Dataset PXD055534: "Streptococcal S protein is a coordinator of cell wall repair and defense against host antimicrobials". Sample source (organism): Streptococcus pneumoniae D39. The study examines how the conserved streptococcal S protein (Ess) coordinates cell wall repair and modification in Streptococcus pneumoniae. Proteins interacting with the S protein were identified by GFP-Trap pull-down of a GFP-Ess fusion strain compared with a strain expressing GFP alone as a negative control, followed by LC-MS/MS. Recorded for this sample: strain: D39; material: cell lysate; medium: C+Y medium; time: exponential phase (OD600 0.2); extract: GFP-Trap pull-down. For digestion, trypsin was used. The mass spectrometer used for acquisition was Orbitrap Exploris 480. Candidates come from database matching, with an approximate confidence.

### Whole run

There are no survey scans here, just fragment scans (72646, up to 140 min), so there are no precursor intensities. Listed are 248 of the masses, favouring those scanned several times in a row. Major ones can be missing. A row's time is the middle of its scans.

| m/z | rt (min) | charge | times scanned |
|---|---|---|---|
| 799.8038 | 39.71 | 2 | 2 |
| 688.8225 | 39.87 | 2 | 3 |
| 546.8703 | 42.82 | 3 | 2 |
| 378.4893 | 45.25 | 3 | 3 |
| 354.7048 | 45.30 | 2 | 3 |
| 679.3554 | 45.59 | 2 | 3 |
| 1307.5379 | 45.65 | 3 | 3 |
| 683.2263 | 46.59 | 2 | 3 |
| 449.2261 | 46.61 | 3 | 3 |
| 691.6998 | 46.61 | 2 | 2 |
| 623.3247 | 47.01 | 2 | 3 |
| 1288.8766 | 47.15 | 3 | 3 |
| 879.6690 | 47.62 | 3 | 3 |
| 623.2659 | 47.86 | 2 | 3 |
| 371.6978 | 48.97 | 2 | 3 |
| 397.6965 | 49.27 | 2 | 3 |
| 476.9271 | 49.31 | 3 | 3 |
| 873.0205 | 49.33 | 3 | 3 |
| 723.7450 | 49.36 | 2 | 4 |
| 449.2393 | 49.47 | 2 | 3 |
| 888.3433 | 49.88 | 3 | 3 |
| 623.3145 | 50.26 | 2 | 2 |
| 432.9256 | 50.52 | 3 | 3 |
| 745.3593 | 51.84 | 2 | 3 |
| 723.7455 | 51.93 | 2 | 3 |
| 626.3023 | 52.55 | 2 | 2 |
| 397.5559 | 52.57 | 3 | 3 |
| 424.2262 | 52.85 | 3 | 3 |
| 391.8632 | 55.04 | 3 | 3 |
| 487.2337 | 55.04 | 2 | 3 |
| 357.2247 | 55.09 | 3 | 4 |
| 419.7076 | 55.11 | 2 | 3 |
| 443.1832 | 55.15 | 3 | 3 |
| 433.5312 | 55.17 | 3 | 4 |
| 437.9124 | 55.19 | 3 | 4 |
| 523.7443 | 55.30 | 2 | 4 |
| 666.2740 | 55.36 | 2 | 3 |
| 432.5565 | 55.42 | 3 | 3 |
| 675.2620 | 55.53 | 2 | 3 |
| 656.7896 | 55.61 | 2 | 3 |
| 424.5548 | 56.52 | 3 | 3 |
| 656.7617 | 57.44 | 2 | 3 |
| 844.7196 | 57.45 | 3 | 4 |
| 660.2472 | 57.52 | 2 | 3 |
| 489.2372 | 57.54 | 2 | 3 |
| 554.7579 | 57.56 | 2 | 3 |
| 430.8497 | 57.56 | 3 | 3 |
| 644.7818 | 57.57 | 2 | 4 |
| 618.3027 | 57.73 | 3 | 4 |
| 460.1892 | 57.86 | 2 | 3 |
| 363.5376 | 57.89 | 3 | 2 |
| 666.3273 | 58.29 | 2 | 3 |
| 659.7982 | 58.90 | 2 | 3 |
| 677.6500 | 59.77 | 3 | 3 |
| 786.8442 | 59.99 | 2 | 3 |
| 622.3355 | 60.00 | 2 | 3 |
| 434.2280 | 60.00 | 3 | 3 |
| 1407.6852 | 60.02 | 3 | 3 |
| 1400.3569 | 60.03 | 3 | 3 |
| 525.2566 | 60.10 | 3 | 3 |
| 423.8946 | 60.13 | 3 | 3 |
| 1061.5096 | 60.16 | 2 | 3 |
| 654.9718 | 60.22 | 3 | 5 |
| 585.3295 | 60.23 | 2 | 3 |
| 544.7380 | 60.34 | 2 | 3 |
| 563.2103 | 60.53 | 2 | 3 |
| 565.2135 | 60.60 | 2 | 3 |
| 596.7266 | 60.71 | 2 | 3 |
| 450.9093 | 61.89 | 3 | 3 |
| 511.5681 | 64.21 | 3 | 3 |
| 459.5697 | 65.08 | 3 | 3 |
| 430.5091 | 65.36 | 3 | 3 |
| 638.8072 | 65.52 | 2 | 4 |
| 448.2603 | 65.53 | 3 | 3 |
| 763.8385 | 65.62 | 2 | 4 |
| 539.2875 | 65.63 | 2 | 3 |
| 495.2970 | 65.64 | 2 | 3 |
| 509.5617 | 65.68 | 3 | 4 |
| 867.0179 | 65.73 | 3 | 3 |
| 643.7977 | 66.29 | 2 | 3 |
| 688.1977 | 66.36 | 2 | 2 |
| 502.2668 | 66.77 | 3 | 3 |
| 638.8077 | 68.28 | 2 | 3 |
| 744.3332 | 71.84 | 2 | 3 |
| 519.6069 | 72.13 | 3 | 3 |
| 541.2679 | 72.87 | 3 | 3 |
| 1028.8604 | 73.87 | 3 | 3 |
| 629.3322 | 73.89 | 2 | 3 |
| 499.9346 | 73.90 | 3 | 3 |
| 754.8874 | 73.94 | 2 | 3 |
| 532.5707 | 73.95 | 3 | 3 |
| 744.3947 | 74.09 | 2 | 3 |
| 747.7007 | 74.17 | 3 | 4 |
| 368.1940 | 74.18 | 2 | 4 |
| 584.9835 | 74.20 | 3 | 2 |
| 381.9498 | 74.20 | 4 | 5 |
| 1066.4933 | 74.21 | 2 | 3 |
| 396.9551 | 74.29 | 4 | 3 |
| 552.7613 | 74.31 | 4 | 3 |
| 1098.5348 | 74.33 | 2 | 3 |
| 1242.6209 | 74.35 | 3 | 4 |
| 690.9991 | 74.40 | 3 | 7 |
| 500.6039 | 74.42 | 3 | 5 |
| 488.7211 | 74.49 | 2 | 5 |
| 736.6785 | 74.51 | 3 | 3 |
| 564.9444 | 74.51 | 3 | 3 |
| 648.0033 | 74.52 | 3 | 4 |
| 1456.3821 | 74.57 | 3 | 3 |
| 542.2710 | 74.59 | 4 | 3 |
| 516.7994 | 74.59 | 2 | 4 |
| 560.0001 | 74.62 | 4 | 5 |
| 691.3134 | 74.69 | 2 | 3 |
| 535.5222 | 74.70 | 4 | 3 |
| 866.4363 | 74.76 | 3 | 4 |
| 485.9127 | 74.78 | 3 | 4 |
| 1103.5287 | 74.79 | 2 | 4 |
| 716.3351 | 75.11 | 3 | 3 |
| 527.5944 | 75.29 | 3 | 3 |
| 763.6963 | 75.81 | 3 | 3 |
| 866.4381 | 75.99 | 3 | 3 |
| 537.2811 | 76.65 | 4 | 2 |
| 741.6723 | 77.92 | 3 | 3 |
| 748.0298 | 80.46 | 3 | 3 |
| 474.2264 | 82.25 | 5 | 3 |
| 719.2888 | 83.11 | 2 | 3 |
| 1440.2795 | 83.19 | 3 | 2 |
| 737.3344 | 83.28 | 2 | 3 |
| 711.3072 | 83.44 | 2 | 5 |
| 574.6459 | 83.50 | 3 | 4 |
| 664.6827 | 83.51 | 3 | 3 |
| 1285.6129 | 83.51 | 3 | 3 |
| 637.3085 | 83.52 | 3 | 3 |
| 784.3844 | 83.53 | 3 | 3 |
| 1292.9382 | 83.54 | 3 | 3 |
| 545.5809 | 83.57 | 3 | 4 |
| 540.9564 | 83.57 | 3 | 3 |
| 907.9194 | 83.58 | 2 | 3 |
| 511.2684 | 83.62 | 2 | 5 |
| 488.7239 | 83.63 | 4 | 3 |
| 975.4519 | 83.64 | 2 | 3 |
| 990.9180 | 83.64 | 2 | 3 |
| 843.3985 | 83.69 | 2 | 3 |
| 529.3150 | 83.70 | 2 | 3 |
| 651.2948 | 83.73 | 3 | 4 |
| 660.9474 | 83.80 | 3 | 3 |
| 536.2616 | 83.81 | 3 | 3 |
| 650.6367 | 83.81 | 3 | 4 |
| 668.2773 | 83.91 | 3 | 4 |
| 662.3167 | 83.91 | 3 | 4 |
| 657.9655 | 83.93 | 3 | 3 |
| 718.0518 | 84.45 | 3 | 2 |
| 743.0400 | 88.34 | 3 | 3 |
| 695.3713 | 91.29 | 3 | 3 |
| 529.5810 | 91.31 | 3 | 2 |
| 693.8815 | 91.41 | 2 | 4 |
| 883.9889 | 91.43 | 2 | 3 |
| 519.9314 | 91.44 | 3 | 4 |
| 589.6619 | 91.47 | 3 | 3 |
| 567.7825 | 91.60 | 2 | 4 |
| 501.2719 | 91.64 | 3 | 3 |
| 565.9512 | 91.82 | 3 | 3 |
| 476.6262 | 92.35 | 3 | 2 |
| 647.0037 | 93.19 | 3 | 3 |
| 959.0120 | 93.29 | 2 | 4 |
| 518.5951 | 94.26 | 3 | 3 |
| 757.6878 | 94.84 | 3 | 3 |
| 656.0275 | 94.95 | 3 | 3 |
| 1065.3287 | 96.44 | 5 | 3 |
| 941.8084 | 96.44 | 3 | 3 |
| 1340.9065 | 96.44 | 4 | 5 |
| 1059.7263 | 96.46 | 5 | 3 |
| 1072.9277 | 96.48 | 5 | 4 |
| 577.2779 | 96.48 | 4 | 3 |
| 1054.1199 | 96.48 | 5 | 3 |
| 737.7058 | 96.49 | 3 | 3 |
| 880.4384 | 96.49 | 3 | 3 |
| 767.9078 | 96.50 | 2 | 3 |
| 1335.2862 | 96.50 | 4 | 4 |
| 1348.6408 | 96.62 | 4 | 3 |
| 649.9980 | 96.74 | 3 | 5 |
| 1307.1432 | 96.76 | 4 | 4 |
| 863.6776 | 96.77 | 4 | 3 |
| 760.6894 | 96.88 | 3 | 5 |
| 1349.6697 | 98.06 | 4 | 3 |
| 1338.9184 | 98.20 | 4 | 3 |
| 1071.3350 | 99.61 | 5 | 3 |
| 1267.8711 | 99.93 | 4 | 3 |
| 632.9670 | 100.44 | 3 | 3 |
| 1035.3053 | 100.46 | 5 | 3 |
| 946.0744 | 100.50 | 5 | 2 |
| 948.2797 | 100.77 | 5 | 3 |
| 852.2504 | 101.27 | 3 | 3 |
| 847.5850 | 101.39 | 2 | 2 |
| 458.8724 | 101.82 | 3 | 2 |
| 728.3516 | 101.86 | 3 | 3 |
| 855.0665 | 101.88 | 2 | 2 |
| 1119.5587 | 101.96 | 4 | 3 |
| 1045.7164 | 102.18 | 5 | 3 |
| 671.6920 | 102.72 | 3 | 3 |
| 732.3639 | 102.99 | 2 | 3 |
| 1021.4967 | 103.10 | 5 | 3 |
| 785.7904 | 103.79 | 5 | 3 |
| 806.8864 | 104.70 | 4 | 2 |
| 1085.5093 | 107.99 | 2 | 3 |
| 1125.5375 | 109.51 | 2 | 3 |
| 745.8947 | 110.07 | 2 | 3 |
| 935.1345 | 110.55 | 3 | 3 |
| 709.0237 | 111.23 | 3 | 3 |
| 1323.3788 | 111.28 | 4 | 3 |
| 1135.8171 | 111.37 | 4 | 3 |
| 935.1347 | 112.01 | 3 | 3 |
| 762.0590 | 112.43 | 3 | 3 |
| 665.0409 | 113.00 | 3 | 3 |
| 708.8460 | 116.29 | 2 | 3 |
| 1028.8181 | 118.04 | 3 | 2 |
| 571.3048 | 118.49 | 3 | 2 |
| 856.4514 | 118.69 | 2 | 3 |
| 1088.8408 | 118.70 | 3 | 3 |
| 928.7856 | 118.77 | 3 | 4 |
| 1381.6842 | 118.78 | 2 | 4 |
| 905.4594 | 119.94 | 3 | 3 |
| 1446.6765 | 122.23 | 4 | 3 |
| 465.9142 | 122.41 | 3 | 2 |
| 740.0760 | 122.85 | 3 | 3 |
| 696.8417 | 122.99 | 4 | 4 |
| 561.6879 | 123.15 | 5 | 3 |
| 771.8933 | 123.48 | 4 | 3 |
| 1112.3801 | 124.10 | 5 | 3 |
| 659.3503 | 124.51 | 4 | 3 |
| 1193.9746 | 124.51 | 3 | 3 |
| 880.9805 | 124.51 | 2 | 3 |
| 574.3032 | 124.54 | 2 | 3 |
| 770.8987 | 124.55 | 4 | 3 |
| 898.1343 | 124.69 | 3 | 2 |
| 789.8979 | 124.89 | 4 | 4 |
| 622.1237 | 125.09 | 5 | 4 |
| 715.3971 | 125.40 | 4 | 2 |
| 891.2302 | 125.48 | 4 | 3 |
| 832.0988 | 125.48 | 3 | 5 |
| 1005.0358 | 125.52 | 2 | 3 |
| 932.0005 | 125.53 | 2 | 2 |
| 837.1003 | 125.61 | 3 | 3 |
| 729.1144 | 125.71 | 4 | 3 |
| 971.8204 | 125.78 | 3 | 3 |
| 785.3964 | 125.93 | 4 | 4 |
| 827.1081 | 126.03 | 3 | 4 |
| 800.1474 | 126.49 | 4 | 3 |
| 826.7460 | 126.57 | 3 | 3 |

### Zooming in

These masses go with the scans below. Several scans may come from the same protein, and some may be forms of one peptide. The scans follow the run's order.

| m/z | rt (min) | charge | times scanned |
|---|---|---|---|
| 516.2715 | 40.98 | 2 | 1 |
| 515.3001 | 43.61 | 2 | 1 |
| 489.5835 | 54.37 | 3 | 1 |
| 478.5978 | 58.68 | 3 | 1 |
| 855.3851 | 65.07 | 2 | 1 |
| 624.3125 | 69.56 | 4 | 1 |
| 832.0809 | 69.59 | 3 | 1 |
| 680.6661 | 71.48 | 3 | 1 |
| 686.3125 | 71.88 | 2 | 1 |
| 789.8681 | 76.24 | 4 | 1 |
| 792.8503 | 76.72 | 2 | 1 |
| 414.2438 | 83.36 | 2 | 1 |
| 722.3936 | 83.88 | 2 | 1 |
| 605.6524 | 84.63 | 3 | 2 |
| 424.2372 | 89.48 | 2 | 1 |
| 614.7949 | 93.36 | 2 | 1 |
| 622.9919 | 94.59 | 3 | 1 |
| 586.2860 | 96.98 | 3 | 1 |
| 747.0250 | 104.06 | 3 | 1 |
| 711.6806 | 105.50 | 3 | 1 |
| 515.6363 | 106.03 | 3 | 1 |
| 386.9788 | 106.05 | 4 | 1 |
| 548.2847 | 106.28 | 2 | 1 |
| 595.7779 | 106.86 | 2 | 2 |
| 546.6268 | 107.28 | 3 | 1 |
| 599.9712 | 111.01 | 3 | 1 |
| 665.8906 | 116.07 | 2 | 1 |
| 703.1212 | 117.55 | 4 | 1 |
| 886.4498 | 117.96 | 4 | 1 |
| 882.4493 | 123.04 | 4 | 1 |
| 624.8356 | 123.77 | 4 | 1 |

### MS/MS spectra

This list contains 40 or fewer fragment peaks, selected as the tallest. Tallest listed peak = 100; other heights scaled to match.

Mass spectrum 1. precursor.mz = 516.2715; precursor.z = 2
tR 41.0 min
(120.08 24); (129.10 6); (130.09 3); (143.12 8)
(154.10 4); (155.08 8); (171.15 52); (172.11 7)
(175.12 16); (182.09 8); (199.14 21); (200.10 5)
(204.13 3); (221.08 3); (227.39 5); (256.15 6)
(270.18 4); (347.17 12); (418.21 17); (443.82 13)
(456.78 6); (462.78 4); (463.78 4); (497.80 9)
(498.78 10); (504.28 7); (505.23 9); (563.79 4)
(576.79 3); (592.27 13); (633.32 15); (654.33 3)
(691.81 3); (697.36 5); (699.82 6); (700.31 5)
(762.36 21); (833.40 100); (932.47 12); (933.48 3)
Possible peptides:
* VVAEEEVTR (high, 99%)
From: Proline--tRNA ligase (proS, Q04MI4)
Interpreted peaks:
  175.12 y(1)
  504.28 y(4)
  633.32 y(5)
  762.36 y(6)
  833.40 y(7)
  932.47 y(8)
  199.14 b(2)
  270.18 b(3)
  171.15 a(2)

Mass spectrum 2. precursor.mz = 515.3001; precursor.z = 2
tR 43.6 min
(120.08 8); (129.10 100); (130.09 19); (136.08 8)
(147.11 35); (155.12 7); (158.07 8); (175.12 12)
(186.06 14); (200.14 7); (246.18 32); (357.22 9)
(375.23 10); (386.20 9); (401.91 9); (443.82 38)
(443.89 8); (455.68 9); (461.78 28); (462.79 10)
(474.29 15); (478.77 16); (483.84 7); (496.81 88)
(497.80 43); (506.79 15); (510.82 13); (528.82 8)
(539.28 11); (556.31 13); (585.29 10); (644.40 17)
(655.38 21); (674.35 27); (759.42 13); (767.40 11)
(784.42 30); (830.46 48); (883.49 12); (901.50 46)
Possible peptides:
* KAADGIVEVK (high, 99%)
From: Proline--tRNA ligase (proS, Q04MI4)
Interpreted peaks:
  147.11 y(1)
  246.18 y(2)
  375.23 y(3)
  474.29 y(4)
  644.40 y(6)
  759.42 y(7)
  830.46 y(8)
  901.50 y(9)
  200.14 b(2)
  386.20 b(4)
  556.31 b(6)
  655.38 b(7)
  784.42 b(8)
  883.49 b(9)
  129.10 y(1)-H2O
  130.09 y(1)-NH3
  357.22 y(3)-H2O
  539.28 b(6)-NH3
  767.40 b(8)-NH3
  506.79 parent-NH3^2

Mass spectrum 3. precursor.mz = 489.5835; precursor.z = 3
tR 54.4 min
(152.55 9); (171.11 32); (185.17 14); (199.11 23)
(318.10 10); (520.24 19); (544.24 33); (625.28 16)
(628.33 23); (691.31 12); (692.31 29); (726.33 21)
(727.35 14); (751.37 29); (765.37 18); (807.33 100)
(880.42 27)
Possible peptides:
* KVAEAELTDEAYK (fairly high, 90%)
From: Foldase protein PrsA (prsA, Q04KU8)
Interpreted peaks:
  625.28 y(5)
  726.33 y(6)
  520.24 y(9)^2
  628.33 b(6)

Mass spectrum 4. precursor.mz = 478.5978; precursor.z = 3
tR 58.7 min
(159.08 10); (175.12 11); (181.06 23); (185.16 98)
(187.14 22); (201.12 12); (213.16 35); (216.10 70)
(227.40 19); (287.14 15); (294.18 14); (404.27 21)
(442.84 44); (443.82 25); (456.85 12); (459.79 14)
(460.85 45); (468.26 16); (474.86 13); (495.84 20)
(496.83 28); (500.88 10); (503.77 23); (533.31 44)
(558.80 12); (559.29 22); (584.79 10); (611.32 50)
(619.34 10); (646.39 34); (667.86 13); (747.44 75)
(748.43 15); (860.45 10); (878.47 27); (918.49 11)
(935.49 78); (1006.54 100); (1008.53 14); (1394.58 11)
Possible peptides:
* VLSQAGMTLETRK (high, 99%)
From: Foldase protein PrsA (prsA, Q04KU8)
Interpreted peaks:
  404.27 y(3)
  533.31 y(4)
  646.39 y(5)
  747.44 y(6)
  878.47 y(7)
  935.49 y(8)
  468.26 y(8)^2
  1006.54 y(9)
  503.77 y(9)^2
  611.32 y(11)^2
  667.86 y(12)^2
  213.16 b(2)
  918.49 y(8)-NH3
  558.80 y(10)-H2O^2
  559.29 y(10)-NH3^2
  185.16 a(2)
  201.12 internal LS
  216.10 internal SQ
  287.14 internal SQA

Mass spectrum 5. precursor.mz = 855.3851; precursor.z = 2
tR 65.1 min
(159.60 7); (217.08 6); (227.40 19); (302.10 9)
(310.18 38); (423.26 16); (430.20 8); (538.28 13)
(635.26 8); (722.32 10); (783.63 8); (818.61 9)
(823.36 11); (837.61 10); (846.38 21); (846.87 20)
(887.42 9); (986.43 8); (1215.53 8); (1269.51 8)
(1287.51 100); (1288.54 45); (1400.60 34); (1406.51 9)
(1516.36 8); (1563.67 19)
Possible peptides:
* ESGRYETYGEDLYK (high, 99%)
From: Proline--tRNA ligase (proS, Q04MI4)
Interpreted peaks:
  310.18 y(2)
  423.26 y(3)
  538.28 y(4)
  887.42 y(7)
  217.08 b(2)
  430.20 b(4)
  722.32 b(6)
  823.36 b(7)
  986.43 b(8)
  1287.51 b(11)
  1400.60 b(12)
  1563.67 b(13)
  1269.51 b(11)-H2O
  635.26 b(11)-H2O^2
  846.38 parent-H2O^2
  846.87 parent-NH3^2
  302.10 internal GED

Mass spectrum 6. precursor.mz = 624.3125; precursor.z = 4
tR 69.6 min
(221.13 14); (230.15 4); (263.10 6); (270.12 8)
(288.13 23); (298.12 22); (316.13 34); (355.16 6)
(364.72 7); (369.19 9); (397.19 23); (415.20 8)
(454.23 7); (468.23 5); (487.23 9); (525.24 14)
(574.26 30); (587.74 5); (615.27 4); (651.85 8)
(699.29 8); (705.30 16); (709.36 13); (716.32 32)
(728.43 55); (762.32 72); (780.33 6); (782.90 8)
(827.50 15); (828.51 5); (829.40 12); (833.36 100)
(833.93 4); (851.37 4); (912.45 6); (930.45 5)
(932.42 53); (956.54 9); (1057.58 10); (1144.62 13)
Possible peptides:
* TKENGGEITFDSASTEVPEQVKK (high, 99%)
From: Foldase protein PrsA (prsA, Q04KU8)
Interpreted peaks:
  728.43 y(6)
  364.72 y(6)^2
  827.50 y(7)
  956.54 y(8)
  1057.58 y(9)
  1144.62 y(10)
  651.85 y(12)^2
  709.36 y(13)^2
  782.90 y(14)^2
  230.15 b(2)
  716.32 b(7)
  829.40 b(8)
  415.20 b(8)^2
  930.45 b(9)
  932.42 b(18)^2
  699.29 b(7)-NH3
  912.45 b(9)-H2O
  454.23 internal VPEQ

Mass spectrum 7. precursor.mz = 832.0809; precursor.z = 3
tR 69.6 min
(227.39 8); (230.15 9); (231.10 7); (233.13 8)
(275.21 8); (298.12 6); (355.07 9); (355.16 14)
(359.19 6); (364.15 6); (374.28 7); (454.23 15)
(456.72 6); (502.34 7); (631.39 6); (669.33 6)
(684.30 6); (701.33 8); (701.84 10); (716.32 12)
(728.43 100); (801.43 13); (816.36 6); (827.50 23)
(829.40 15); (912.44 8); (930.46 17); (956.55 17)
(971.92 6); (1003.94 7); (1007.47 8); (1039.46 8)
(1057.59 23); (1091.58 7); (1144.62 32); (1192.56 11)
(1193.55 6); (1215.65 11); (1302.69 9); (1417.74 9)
Same neutral mass as scan 6, in a different charge state and at about the same time. The peaks in common include that scan's b(7), b(8), b(9), y(6), y(7), y(8), y(9) and y(10).
Possible peptides:
* TKENGGEITFDSASTEVPEQVKK (high, 99%)
From: Foldase protein PrsA (prsA, Q04KU8)
Interpreted peaks:
  275.21 y(2)
  374.28 y(3)
  502.34 y(4)
  728.43 y(6)
  827.50 y(7)
  956.55 y(8)
  1057.59 y(9)
  1144.62 y(10)
  1215.65 y(11)
  1302.69 y(12)
  1417.74 y(13)
  230.15 b(2)
  359.19 b(3)
  716.32 b(7)
  829.40 b(8)
  930.46 b(9)
  1192.56 b(11)
  912.44 b(9)-H2O
  456.72 b(9)-H2O^2
  231.10 internal TE
  355.16 internal PEQ
  364.15 internal TFD
  454.23 internal VPEQ

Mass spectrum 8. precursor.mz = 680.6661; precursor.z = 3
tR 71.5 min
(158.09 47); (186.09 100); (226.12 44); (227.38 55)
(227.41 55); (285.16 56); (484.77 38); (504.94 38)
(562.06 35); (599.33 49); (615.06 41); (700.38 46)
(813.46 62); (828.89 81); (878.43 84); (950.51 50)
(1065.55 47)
Possible peptides:
* NAVVGANEDGYHLTGVNPGR (fairly high, 90%)
From: Proline--tRNA ligase (proS, Q04MI4)
Interpreted peaks:
  599.33 y(6)
  700.38 y(7)
  813.46 y(8)
  950.51 y(9)
  828.89 y(16)^2
  878.43 y(17)^2
  186.09 b(2)
  285.16 b(3)
  158.09 a(2)

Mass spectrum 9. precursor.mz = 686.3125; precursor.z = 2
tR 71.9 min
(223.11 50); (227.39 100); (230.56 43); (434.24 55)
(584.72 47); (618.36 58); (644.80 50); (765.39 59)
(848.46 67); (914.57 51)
Possible peptides:
* DSQEFM[Oxidation]AITSAR (fairly high, 90%)
From: Proline--tRNA ligase (proS, Q04MI4)
Interpreted peaks:
  434.24 y(4)
  618.36 y(6)
  765.39 y(7)
  848.46 y(8)-CH4SO

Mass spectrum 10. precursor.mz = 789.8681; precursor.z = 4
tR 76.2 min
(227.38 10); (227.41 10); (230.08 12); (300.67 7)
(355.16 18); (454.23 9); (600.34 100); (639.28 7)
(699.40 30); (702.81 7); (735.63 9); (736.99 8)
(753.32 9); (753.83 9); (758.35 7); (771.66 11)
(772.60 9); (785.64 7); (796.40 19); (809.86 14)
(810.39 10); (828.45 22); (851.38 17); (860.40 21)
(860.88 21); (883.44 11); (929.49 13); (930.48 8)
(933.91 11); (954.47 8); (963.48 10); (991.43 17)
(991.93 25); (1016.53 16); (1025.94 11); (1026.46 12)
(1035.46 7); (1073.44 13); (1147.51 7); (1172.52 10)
Possible peptides:
* DNSTDEKTKENGGEITFDSASTEVPEQVK selected as M+1 (fairly high, 90%)
From: Foldase protein PrsA (prsA, Q04KU8)
Interpreted peaks:
  600.34 y(5)
  300.67 y(5)^2
  699.40 y(6)
  828.45 y(7)
  929.49 y(8)
  1016.53 y(9)
  230.08 b(2)
  753.32 b(14)^2
  809.86 b(15)^2
  933.91 b(17)^2
  991.43 b(18)^2
  851.38 b(16)-H2O^2
  1025.94 b(19)-H2O^2
  355.16 internal PEQ
  991.93 b(18)^2 iso1

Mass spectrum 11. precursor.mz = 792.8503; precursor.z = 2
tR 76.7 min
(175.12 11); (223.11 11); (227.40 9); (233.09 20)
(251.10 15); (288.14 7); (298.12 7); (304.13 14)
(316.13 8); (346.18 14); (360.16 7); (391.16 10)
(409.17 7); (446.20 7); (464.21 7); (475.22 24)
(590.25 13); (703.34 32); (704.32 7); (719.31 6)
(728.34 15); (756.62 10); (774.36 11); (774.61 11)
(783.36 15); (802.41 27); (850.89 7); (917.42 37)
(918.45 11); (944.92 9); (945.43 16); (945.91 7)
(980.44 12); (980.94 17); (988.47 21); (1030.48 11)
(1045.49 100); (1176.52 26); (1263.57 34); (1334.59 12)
Possible peptides:
* YSASMGADVLDENGR (high, 99%)
From: Proline--tRNA ligase (proS, Q04MI4)
Interpreted peaks:
  175.12 y(1)
  346.18 y(3)
  475.22 y(4)
  590.25 y(5)
  703.34 y(6)
  802.41 y(7)
  917.42 y(8)
  988.47 y(9)
  1045.49 y(10)
  1176.52 y(11)
  1263.57 y(12)
  1334.59 y(13)
  251.10 b(2)
  409.17 b(4)
  233.09 b(2)-H2O
  304.13 b(3)-H2O
  391.16 b(4)-H2O
  223.11 a(2)

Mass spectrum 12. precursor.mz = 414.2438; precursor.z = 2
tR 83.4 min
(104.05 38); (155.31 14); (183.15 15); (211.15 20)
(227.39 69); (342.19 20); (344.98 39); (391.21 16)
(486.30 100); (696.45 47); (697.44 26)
Possible peptides:
* MPIPTLR (medium, 65%)
From: Proline--tRNA ligase (proS, Q04MI4), if the peptide is right
Interpreted peaks:
  486.30 y(4)
  696.45 y(6)
  342.19 b(3)
  183.15 internal PI-CO
  211.15 internal PI
  104.05 M immonium

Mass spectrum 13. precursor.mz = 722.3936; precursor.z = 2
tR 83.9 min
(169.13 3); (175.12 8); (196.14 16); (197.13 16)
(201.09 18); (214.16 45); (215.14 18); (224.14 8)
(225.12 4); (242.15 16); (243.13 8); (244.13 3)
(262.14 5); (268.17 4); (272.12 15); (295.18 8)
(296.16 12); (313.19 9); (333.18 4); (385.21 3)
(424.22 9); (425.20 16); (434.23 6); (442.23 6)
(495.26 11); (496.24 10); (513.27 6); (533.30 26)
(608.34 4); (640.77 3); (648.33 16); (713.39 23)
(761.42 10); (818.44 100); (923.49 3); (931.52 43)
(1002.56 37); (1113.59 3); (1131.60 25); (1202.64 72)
Possible peptides:
* QIAEAIGIDSATVR (high, 99%)
From: Redox-sensing transcriptional repressor Rex (rex, Q04KJ6)
Interpreted peaks:
  175.12 y(1)
  533.30 y(5)
  648.33 y(6)
  761.42 y(7)
  818.44 y(8)
  931.52 y(9)
  1002.56 y(10)
  1131.60 y(11)
  1202.64 y(12)
  242.15 b(2)
  313.19 b(3)
  442.23 b(4)
  513.27 b(5)
  1113.59 y(11)-H2O
  224.14 b(2)-H2O
  225.12 b(2)-NH3
  295.18 b(3)-H2O
  296.16 b(3)-NH3
  424.22 b(4)-H2O
  425.20 b(4)-NH3
  495.26 b(5)-H2O
  496.24 b(5)-NH3
  608.34 b(6)-H2O
  214.16 a(2)
  713.39 parent-H2O^2
  201.09 internal AE
  272.12 internal AEA
  385.21 internal IAEA

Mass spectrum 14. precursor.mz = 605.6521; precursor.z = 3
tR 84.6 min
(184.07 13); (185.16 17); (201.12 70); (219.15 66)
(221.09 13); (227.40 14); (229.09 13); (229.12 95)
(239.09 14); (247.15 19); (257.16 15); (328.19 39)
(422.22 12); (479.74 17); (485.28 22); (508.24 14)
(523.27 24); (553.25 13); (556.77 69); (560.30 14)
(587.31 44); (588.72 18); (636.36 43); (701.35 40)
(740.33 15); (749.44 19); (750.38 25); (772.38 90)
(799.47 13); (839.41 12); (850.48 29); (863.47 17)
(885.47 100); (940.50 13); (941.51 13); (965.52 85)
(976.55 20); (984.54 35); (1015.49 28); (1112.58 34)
Possible peptides:
* NNPSAQQVLLNM[Oxidation]TIQK (fairly high, 90%)
From: Foldase protein PrsA (prsA, Q04KU8)
Interpreted peaks:
  750.38 y(6)
  863.47 y(7)
  976.55 y(8)
  229.09 b(2)
  740.33 b(7)
  839.41 b(8)
  257.16 y(2)-H2O
  799.47 y(7)-CH4SO

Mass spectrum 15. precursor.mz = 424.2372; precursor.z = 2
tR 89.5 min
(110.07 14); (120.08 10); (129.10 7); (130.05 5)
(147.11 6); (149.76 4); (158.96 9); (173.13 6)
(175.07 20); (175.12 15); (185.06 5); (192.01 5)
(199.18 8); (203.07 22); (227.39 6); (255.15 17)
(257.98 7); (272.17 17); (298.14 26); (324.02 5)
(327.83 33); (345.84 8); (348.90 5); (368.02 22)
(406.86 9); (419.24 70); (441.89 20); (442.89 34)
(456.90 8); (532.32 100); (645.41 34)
Possible peptides:
* DSLLFPR (fairly high, 85%)
* DSILFPR (very low, 10%)
Mass alone cannot separate the I and L versions.
From: Glucose-1-phosphate adenylyltransferase, GlgD subunit (glgD, A0A0H2ZNV9)
Interpreted peaks, assuming the first:
  175.12 y(1)
  272.17 y(2)
  419.24 y(3)
  532.32 y(4)
  645.41 y(5)
  203.07 b(2)
  255.15 y(2)-NH3
  185.06 b(2)-H2O
  298.14 b(3)-H2O
  175.07 a(2)
  120.08 F immonium

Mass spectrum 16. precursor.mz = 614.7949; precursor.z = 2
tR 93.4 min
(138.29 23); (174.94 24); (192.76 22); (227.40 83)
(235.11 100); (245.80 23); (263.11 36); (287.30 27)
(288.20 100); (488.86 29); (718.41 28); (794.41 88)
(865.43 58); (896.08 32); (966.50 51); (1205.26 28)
Possible peptides:
* DFTAEYVDIR (fairly high, 90%)
From: Proline--tRNA ligase (proS, Q04MI4)
Interpreted peaks:
  288.20 y(2)
  794.41 y(6)
  865.43 y(7)
  966.50 y(8)
  263.11 b(2)
  235.11 a(2)

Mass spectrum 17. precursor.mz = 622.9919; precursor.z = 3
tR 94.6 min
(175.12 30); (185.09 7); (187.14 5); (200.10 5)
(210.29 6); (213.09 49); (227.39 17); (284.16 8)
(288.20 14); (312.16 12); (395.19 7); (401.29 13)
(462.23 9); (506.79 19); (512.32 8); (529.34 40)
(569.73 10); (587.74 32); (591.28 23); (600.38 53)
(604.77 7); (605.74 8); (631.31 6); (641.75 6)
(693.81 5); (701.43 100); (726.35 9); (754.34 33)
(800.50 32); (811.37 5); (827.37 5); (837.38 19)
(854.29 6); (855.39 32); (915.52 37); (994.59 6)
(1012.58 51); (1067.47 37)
Possible peptides:
* KAFDEYTPDVTAQIIR (high, 99%)
From: Foldase protein PrsA (prsA, Q04KU8)
Interpreted peaks:
  175.12 y(1)
  288.20 y(2)
  401.29 y(3)
  529.34 y(4)
  600.38 y(5)
  701.43 y(6)
  800.50 y(7)
  915.52 y(8)
  1012.58 y(9)
  506.79 y(9)^2
  462.23 b(4)
  591.28 b(5)
  754.34 b(6)
  855.39 b(7)
  1067.47 b(9)
  512.32 y(4)-NH3
  837.38 b(7)-H2O
  726.35 a(6)
  185.09 internal PD-CO
  200.10 internal AQ
  213.09 internal PD
  312.16 internal PDV

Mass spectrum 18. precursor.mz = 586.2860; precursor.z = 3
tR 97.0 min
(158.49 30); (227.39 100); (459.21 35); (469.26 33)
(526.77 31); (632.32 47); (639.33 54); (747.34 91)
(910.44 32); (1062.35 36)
Possible peptides:
* AQRPGEVDGVDYFFR selected as M+1 (fairly high, 90%)
From: Guanylate kinase (gmk, Q97PA3)
Interpreted peaks:
  469.26 y(3)
  632.32 y(4)
  747.34 y(5)
  639.33 b(6)
  910.44 b(9)

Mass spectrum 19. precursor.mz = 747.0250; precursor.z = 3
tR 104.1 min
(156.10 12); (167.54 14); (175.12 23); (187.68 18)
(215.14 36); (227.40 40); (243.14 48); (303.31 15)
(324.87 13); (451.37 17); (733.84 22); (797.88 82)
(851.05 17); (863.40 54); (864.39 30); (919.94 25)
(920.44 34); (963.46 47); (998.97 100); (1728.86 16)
Possible peptides:
* LEASLMGAGYEVLTDDRNER (fairly high, 90%)
From: Proline--tRNA ligase (proS, Q04MI4)
Interpreted peaks:
  175.12 y(1)
  733.84 y(12)^2
  797.88 y(14)^2
  863.40 y(15)^2
  919.94 y(16)^2
  963.46 y(17)^2
  998.97 y(18)^2
  243.14 b(2)
  215.14 a(2)
  920.44 y(16)^2 iso1

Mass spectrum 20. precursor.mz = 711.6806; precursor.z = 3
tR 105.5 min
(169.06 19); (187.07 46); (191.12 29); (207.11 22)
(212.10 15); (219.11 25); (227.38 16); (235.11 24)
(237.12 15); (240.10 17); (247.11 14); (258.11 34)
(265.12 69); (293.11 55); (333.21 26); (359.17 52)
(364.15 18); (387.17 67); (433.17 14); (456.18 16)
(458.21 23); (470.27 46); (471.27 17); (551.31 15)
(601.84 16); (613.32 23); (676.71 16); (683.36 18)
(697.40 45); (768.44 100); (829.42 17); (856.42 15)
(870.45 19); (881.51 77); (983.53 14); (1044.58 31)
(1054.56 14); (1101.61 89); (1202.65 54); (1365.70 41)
Possible peptides:
* EGAFAYEYTGYLANIHSVK (high, 99%)
From: Glucose-1-phosphate adenylyltransferase, GlgD subunit (glgD, A0A0H2ZNV9)
Interpreted peaks:
  333.21 y(3)
  470.27 y(4)
  697.40 y(6)
  768.44 y(7)
  881.51 y(8)
  1044.58 y(9)
  1101.61 y(10)
  551.31 y(10)^2
  1202.65 y(11)
  601.84 y(11)^2
  1365.70 y(12)
  683.36 y(12)^2
  829.42 y(14)^2
  187.07 b(2)
  258.11 b(3)
  856.42 y(15)-NH3^2
  169.06 b(2)-H2O
  240.10 b(3)-H2O
  387.17 b(4)-H2O
  458.21 b(5)-H2O
  191.12 internal AF-CO
  207.11 internal AY-CO
  219.11 internal AF
  235.11 internal AY
  237.12 internal YT-CO
  247.11 internal YT-H2O
  265.12 internal YT
  293.11 internal YE
  364.15 internal AYE
  456.18 internal YEY

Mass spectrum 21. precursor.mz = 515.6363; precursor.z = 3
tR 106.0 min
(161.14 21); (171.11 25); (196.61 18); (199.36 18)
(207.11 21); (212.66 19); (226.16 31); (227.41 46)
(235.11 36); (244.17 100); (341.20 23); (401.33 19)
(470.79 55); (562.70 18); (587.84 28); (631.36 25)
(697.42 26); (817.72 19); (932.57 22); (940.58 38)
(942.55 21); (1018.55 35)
Possible peptides:
* GILSFSPVHLHLPK (fairly high, 90%)
From: Redox-sensing transcriptional repressor Rex (rex, Q04KJ6)
Interpreted peaks:
  244.17 y(2)
  940.58 y(8)
  470.79 y(8)^2
  587.84 y(10)^2
  631.36 y(11)^2
  171.11 b(2)
  226.16 y(2)-H2O
  207.11 internal SF-CO
  235.11 internal SF

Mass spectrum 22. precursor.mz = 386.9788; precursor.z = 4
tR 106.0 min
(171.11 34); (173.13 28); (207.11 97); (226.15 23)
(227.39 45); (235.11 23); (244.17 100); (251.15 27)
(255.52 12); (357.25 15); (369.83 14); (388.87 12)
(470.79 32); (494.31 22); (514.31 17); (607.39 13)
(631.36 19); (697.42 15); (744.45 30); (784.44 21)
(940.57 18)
Same neutral mass as scan 21, in a different charge state and at about the same time. Shared peaks include that scan's b(2), y(2), y(8), y(8)^2 and y(11)^2.
Possible peptides:
* GILSFSPVHLHLPK (high, 99%)
From: Redox-sensing transcriptional repressor Rex (rex, Q04KJ6)
Interpreted peaks:
  244.17 y(2)
  357.25 y(3)
  494.31 y(4)
  607.39 y(5)
  744.45 y(6)
  940.57 y(8)
  470.79 y(8)^2
  514.31 y(9)^2
  631.36 y(11)^2
  171.11 b(2)
  226.15 y(2)-H2O
  207.11 internal SF-CO
  235.11 internal SF
  251.15 internal HL
  697.42 internal PVHLHL

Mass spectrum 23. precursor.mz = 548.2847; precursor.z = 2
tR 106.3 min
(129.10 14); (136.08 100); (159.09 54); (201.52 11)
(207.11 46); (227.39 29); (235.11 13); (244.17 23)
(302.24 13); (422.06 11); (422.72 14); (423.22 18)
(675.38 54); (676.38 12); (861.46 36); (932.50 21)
Possible peptides:
* YAWGINFPK (high, 99%)
From: Proline--tRNA ligase (proS, Q04MI4)
Interpreted peaks:
  244.17 y(2)
  675.38 y(6)
  861.46 y(7)
  932.50 y(8)
  235.11 b(2)
  129.10 y(1)-H2O
  422.72 y(7)-NH3^2
  207.11 a(2)
  136.08 Y immonium
  159.09 W immonium

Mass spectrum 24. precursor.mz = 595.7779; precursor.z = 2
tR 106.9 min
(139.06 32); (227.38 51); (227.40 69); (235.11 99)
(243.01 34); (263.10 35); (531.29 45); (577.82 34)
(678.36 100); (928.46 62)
Possible peptides:
* DFSYFGELGR (fairly high, 90%)
From: Redox-sensing transcriptional repressor Rex (rex, Q04KJ6)
Interpreted peaks:
  531.29 y(5)
  678.36 y(6)
  928.46 y(8)
  263.10 b(2)
  235.11 a(2)

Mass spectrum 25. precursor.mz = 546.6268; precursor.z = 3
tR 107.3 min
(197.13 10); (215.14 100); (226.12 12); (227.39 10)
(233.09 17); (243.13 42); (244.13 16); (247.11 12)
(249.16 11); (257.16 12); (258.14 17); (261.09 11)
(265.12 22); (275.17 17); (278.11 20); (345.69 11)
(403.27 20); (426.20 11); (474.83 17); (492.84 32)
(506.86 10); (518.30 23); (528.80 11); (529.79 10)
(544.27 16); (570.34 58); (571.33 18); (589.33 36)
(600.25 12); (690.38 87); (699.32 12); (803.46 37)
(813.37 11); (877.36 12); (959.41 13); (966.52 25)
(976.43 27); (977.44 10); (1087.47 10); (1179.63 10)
Possible peptides:
* QVSAGVYSYLPLANR (low, 60%)
From: Proline--tRNA ligase (proS, Q04MI4), if the peptide is right
Interpreted peaks:
  570.34 y(5)
  589.33 y(10)-H2O^2
  426.20 b(5)-NH3

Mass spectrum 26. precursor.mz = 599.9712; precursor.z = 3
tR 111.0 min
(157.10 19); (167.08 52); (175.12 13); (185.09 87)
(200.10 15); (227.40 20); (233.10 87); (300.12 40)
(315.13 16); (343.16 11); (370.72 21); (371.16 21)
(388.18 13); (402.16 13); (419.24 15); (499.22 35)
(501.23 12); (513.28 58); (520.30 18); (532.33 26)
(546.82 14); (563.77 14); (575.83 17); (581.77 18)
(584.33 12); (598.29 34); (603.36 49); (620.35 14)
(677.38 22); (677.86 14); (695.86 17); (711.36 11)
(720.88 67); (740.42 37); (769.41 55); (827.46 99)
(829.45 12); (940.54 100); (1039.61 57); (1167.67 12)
Possible peptides:
* EMPSDAQVISHALMLR (high, 99%)
From: Proline--tRNA ligase (proS, Q04MI4)
Interpreted peaks:
  175.12 y(1)
  419.24 y(3)
  532.33 y(4)
  603.36 y(5)
  740.42 y(6)
  370.72 y(6)^2
  827.46 y(7)
  940.54 y(8)
  1039.61 y(9)
  520.30 y(9)^2
  1167.67 y(10)
  584.33 y(10)^2
  677.38 y(12)^2
  720.88 y(13)^2
  769.41 y(14)^2
  513.28 y(14)^3
  598.29 b(11)^2
  575.83 y(10)-NH3^2
  233.10 a(2)
  157.10 internal PS-CO
  167.08 internal PS-H2O
  185.09 internal PS
  200.10 internal AQ
  300.12 internal PSD
  315.13 internal DAQ
  371.16 internal PSDA
  402.16 internal SDAQ
  499.22 internal PSDAQ

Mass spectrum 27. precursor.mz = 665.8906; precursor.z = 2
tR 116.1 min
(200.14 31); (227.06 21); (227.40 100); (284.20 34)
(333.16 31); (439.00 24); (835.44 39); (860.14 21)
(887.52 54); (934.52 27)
Possible peptides:
* GLLIVFSGPSGVGK (low, 60%)
From: Guanylate kinase (gmk, Q97PA3), if the peptide is right
Interpreted peaks:
  835.44 y(9)
  934.52 y(10)
  284.20 b(3)

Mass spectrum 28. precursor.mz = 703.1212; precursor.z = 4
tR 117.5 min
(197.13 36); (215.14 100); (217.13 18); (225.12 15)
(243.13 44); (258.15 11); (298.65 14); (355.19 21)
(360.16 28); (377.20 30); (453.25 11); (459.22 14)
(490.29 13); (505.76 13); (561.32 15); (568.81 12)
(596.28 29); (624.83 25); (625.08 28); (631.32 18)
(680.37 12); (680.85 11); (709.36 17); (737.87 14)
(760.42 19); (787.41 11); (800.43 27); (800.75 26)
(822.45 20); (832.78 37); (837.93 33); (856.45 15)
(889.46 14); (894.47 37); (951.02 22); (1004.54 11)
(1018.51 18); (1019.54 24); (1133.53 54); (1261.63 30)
Possible peptides:
* ELAPFDVHLITVNVKDEEAQALTEK (high, 99%)
From: Proline--tRNA ligase (proS, Q04MI4)
Interpreted peaks:
  377.20 y(3)
  490.29 y(4)
  561.32 y(5)
  760.42 y(7)
  889.46 y(8)
  1018.51 y(9)
  1133.53 y(10)
  1261.63 y(11)
  631.32 y(11)^2
  680.85 y(12)^2
  737.87 y(13)^2
  787.41 y(14)^2
  837.93 y(15)^2
  894.47 y(16)^2
  951.02 y(17)^2
  1019.54 y(18)^2
  800.43 y(21)^3
  832.78 y(22)^3
  624.83 y(22)^4
  856.45 y(23)^3
  243.13 b(2)
  258.15 y(2)-H2O
  225.12 b(2)-H2O
  215.14 a(2)
  360.16 internal PFD
  459.22 internal PFDV
  596.28 internal PFDVH
  709.36 internal PFDVHL
  625.08 y(22)^4 iso1

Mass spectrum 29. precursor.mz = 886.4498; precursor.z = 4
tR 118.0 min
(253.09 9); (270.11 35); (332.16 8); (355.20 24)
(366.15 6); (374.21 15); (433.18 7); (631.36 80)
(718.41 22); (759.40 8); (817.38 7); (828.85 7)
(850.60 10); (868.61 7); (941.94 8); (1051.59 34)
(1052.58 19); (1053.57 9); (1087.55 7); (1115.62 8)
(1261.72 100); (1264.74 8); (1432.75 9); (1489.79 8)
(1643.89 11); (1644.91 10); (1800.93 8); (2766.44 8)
Possible peptides:
* IIM[Oxidation]AFDLDDHPEVGTQTPDGIPIYGISQIKDK (low, 60%)
From: Redox-sensing transcriptional repressor Rex (rex, Q04KJ6), if the peptide is right
Interpreted peaks:
  718.41 y(6)
  1051.59 y(9)
  1261.72 y(11)
  631.36 y(11)^2
  1643.89 y(15)
  374.21 b(3)
  941.94 b(17)-NH3^2
  253.09 internal DH
  270.11 internal PDG
  332.16 internal IM[Oxidation]A
  366.15 internal M[Oxidation]AF

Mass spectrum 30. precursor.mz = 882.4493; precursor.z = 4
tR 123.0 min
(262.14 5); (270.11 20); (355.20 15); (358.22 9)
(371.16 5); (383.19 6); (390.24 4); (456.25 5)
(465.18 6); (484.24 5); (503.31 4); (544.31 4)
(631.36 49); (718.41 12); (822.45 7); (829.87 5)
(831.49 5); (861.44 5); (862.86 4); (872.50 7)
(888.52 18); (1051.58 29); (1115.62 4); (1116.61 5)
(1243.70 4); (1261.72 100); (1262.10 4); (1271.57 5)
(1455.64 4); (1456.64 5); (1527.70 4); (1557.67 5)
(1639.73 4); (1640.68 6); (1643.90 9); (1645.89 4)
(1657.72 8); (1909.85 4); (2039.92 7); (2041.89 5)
Possible peptides:
* IIMAFDLDDHPEVGTQTPDGIPIYGISQIKDK (fairly high, 90%)
From: Redox-sensing transcriptional repressor Rex (rex, Q04KJ6)
Interpreted peaks:
  262.14 y(2)
  390.24 y(3)
  718.41 y(6)
  831.49 y(7)
  888.52 y(8)
  1051.58 y(9)
  1261.72 y(11)
  631.36 y(11)^2
  1643.90 y(15)
  822.45 y(15)^2
  358.22 b(3)
  1243.70 y(11)-H2O
  270.11 internal PDG
  371.16 internal TPDG
  383.19 internal PEVG
  465.18 internal MAFD
  484.24 internal PEVGT
  544.31 internal PIYGI

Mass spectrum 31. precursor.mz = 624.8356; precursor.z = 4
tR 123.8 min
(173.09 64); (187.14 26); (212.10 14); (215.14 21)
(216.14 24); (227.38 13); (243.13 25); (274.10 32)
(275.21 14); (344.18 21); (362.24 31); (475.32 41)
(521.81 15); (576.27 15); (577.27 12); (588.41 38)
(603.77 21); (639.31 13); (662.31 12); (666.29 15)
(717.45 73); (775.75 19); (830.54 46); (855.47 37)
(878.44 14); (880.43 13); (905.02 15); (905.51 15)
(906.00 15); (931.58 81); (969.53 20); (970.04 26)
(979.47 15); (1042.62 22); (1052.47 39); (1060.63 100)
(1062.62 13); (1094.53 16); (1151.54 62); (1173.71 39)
Possible peptides:
* ATGDTIEVHADNVLETLEILSKK (high, 99%)
From: Proline--tRNA ligase (proS, Q04MI4)
Interpreted peaks:
  275.21 y(2)
  362.24 y(3)
  475.32 y(4)
  588.41 y(5)
  717.45 y(6)
  830.54 y(7)
  931.58 y(8)
  1060.63 y(9)
  1173.71 y(10)
  855.47 y(15)^2
  969.53 y(17)^2
  173.09 b(2)
  662.31 b(13)^2
  1042.62 y(9)-H2O
  521.81 y(9)-H2O^2
  212.10 b(3)-H2O
  603.77 b(12)-H2O^2
  187.14 internal TI-CO
  215.14 internal TI
  216.14 internal SK
  243.13 internal IE
  274.10 internal TGD
  344.18 internal TIE
  970.04 y(17)^2 iso1

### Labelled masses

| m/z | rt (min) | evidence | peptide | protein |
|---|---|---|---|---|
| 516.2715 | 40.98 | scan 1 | VVAEEEVTR | proS |
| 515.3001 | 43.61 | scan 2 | KAADGIVEVK | proS |
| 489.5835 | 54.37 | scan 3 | KVAEAELTDEAYK | prsA |
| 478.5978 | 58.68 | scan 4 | VLSQAGMTLETRK | prsA |
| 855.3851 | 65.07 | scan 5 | ESGRYETYGEDLYK | proS |
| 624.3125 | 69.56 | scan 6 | TKENGGEITFDSASTEVPEQVKK | prsA |
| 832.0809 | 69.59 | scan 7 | TKENGGEITFDSASTEVPEQVKK | prsA |
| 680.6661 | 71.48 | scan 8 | NAVVGANEDGYHLTGVNPGR | proS |
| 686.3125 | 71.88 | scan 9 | DSQEFM[Oxidation]AITSAR | proS |
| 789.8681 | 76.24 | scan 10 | DNSTDEKTKENGGEITFDSASTEVPEQVK selected as M+1 | prsA |
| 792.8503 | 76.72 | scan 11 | YSASMGADVLDENGR | proS |
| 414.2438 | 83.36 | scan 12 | MPIPTLR (uncertain) | proS, if the peptide is right |
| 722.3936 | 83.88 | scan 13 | QIAEAIGIDSATVR | rex |
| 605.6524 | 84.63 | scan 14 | NNPSAQQVLLNM[Oxidation]TIQK | prsA |
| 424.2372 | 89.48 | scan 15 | DSLLFPR | glgD |
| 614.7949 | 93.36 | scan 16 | DFTAEYVDIR | proS |
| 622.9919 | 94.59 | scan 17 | KAFDEYTPDVTAQIIR | prsA |
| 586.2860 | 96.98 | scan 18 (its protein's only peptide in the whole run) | AQRPGEVDGVDYFFR selected as M+1 | gmk (rests on one peptide) |
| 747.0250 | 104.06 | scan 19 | LEASLMGAGYEVLTDDRNER | proS |
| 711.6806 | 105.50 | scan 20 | EGAFAYEYTGYLANIHSVK | glgD |
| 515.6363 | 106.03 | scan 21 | GILSFSPVHLHLPK | rex |
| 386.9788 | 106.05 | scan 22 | GILSFSPVHLHLPK | rex |
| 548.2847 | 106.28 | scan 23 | YAWGINFPK | proS |
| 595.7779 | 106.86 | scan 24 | DFSYFGELGR | rex |
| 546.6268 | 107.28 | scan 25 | QVSAGVYSYLPLANR (uncertain) | proS, if the peptide is right |
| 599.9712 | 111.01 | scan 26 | EMPSDAQVISHALMLR | proS |
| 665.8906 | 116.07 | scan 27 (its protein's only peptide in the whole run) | GLLIVFSGPSGVGK (uncertain) | gmk, if the peptide is right (rests on one peptide) |
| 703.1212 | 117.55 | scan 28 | ELAPFDVHLITVNVKDEEAQALTEK | proS |
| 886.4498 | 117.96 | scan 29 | IIM[Oxidation]AFDLDDHPEVGTQTPDGIPIYGISQIKDK (uncertain) | rex, if the peptide is right |
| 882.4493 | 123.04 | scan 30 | IIMAFDLDDHPEVGTQTPDGIPIYGISQIKDK | rex |
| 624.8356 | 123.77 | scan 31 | ATGDTIEVHADNVLETLEILSKK | proS |

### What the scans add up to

- Scans 1, 2, 5, 8, 9, 11, 16, 19, 23, 26, 28 and 31: 12 peptides of Proline--tRNA ligase (proS, Q04MI4). These scans cover residues 13-28, 82-95, 206-217, 284-292, 393-422, 455-469, 508-561, 583-592 and 595-617 of its 617 residues. Scans 12 and 25 may belong here too.
- Scans 3, 4, 6, 7, 10, 14 and 17: 6 peptides of Foldase protein PrsA (prsA, Q04KU8). These scans cover residues 49-64, 97-109, 124-152 and 179-208 of its 313 residues.
- Scans 13, 21, 22, 24 and 30: 4 peptides of Redox-sensing transcriptional repressor Rex (rex, Q04KJ6). These scans cover residues 38-51, 53-62, 113-144 and 176-189 of its 213 residues. Scan 29 may belong here too.
- Scans 15 and 20: 2 peptides of Glucose-1-phosphate adenylyltransferase, GlgD subunit (glgD, A0A0H2ZNV9). These scans cover residues 230-248 and 325-331 of its 379 residues.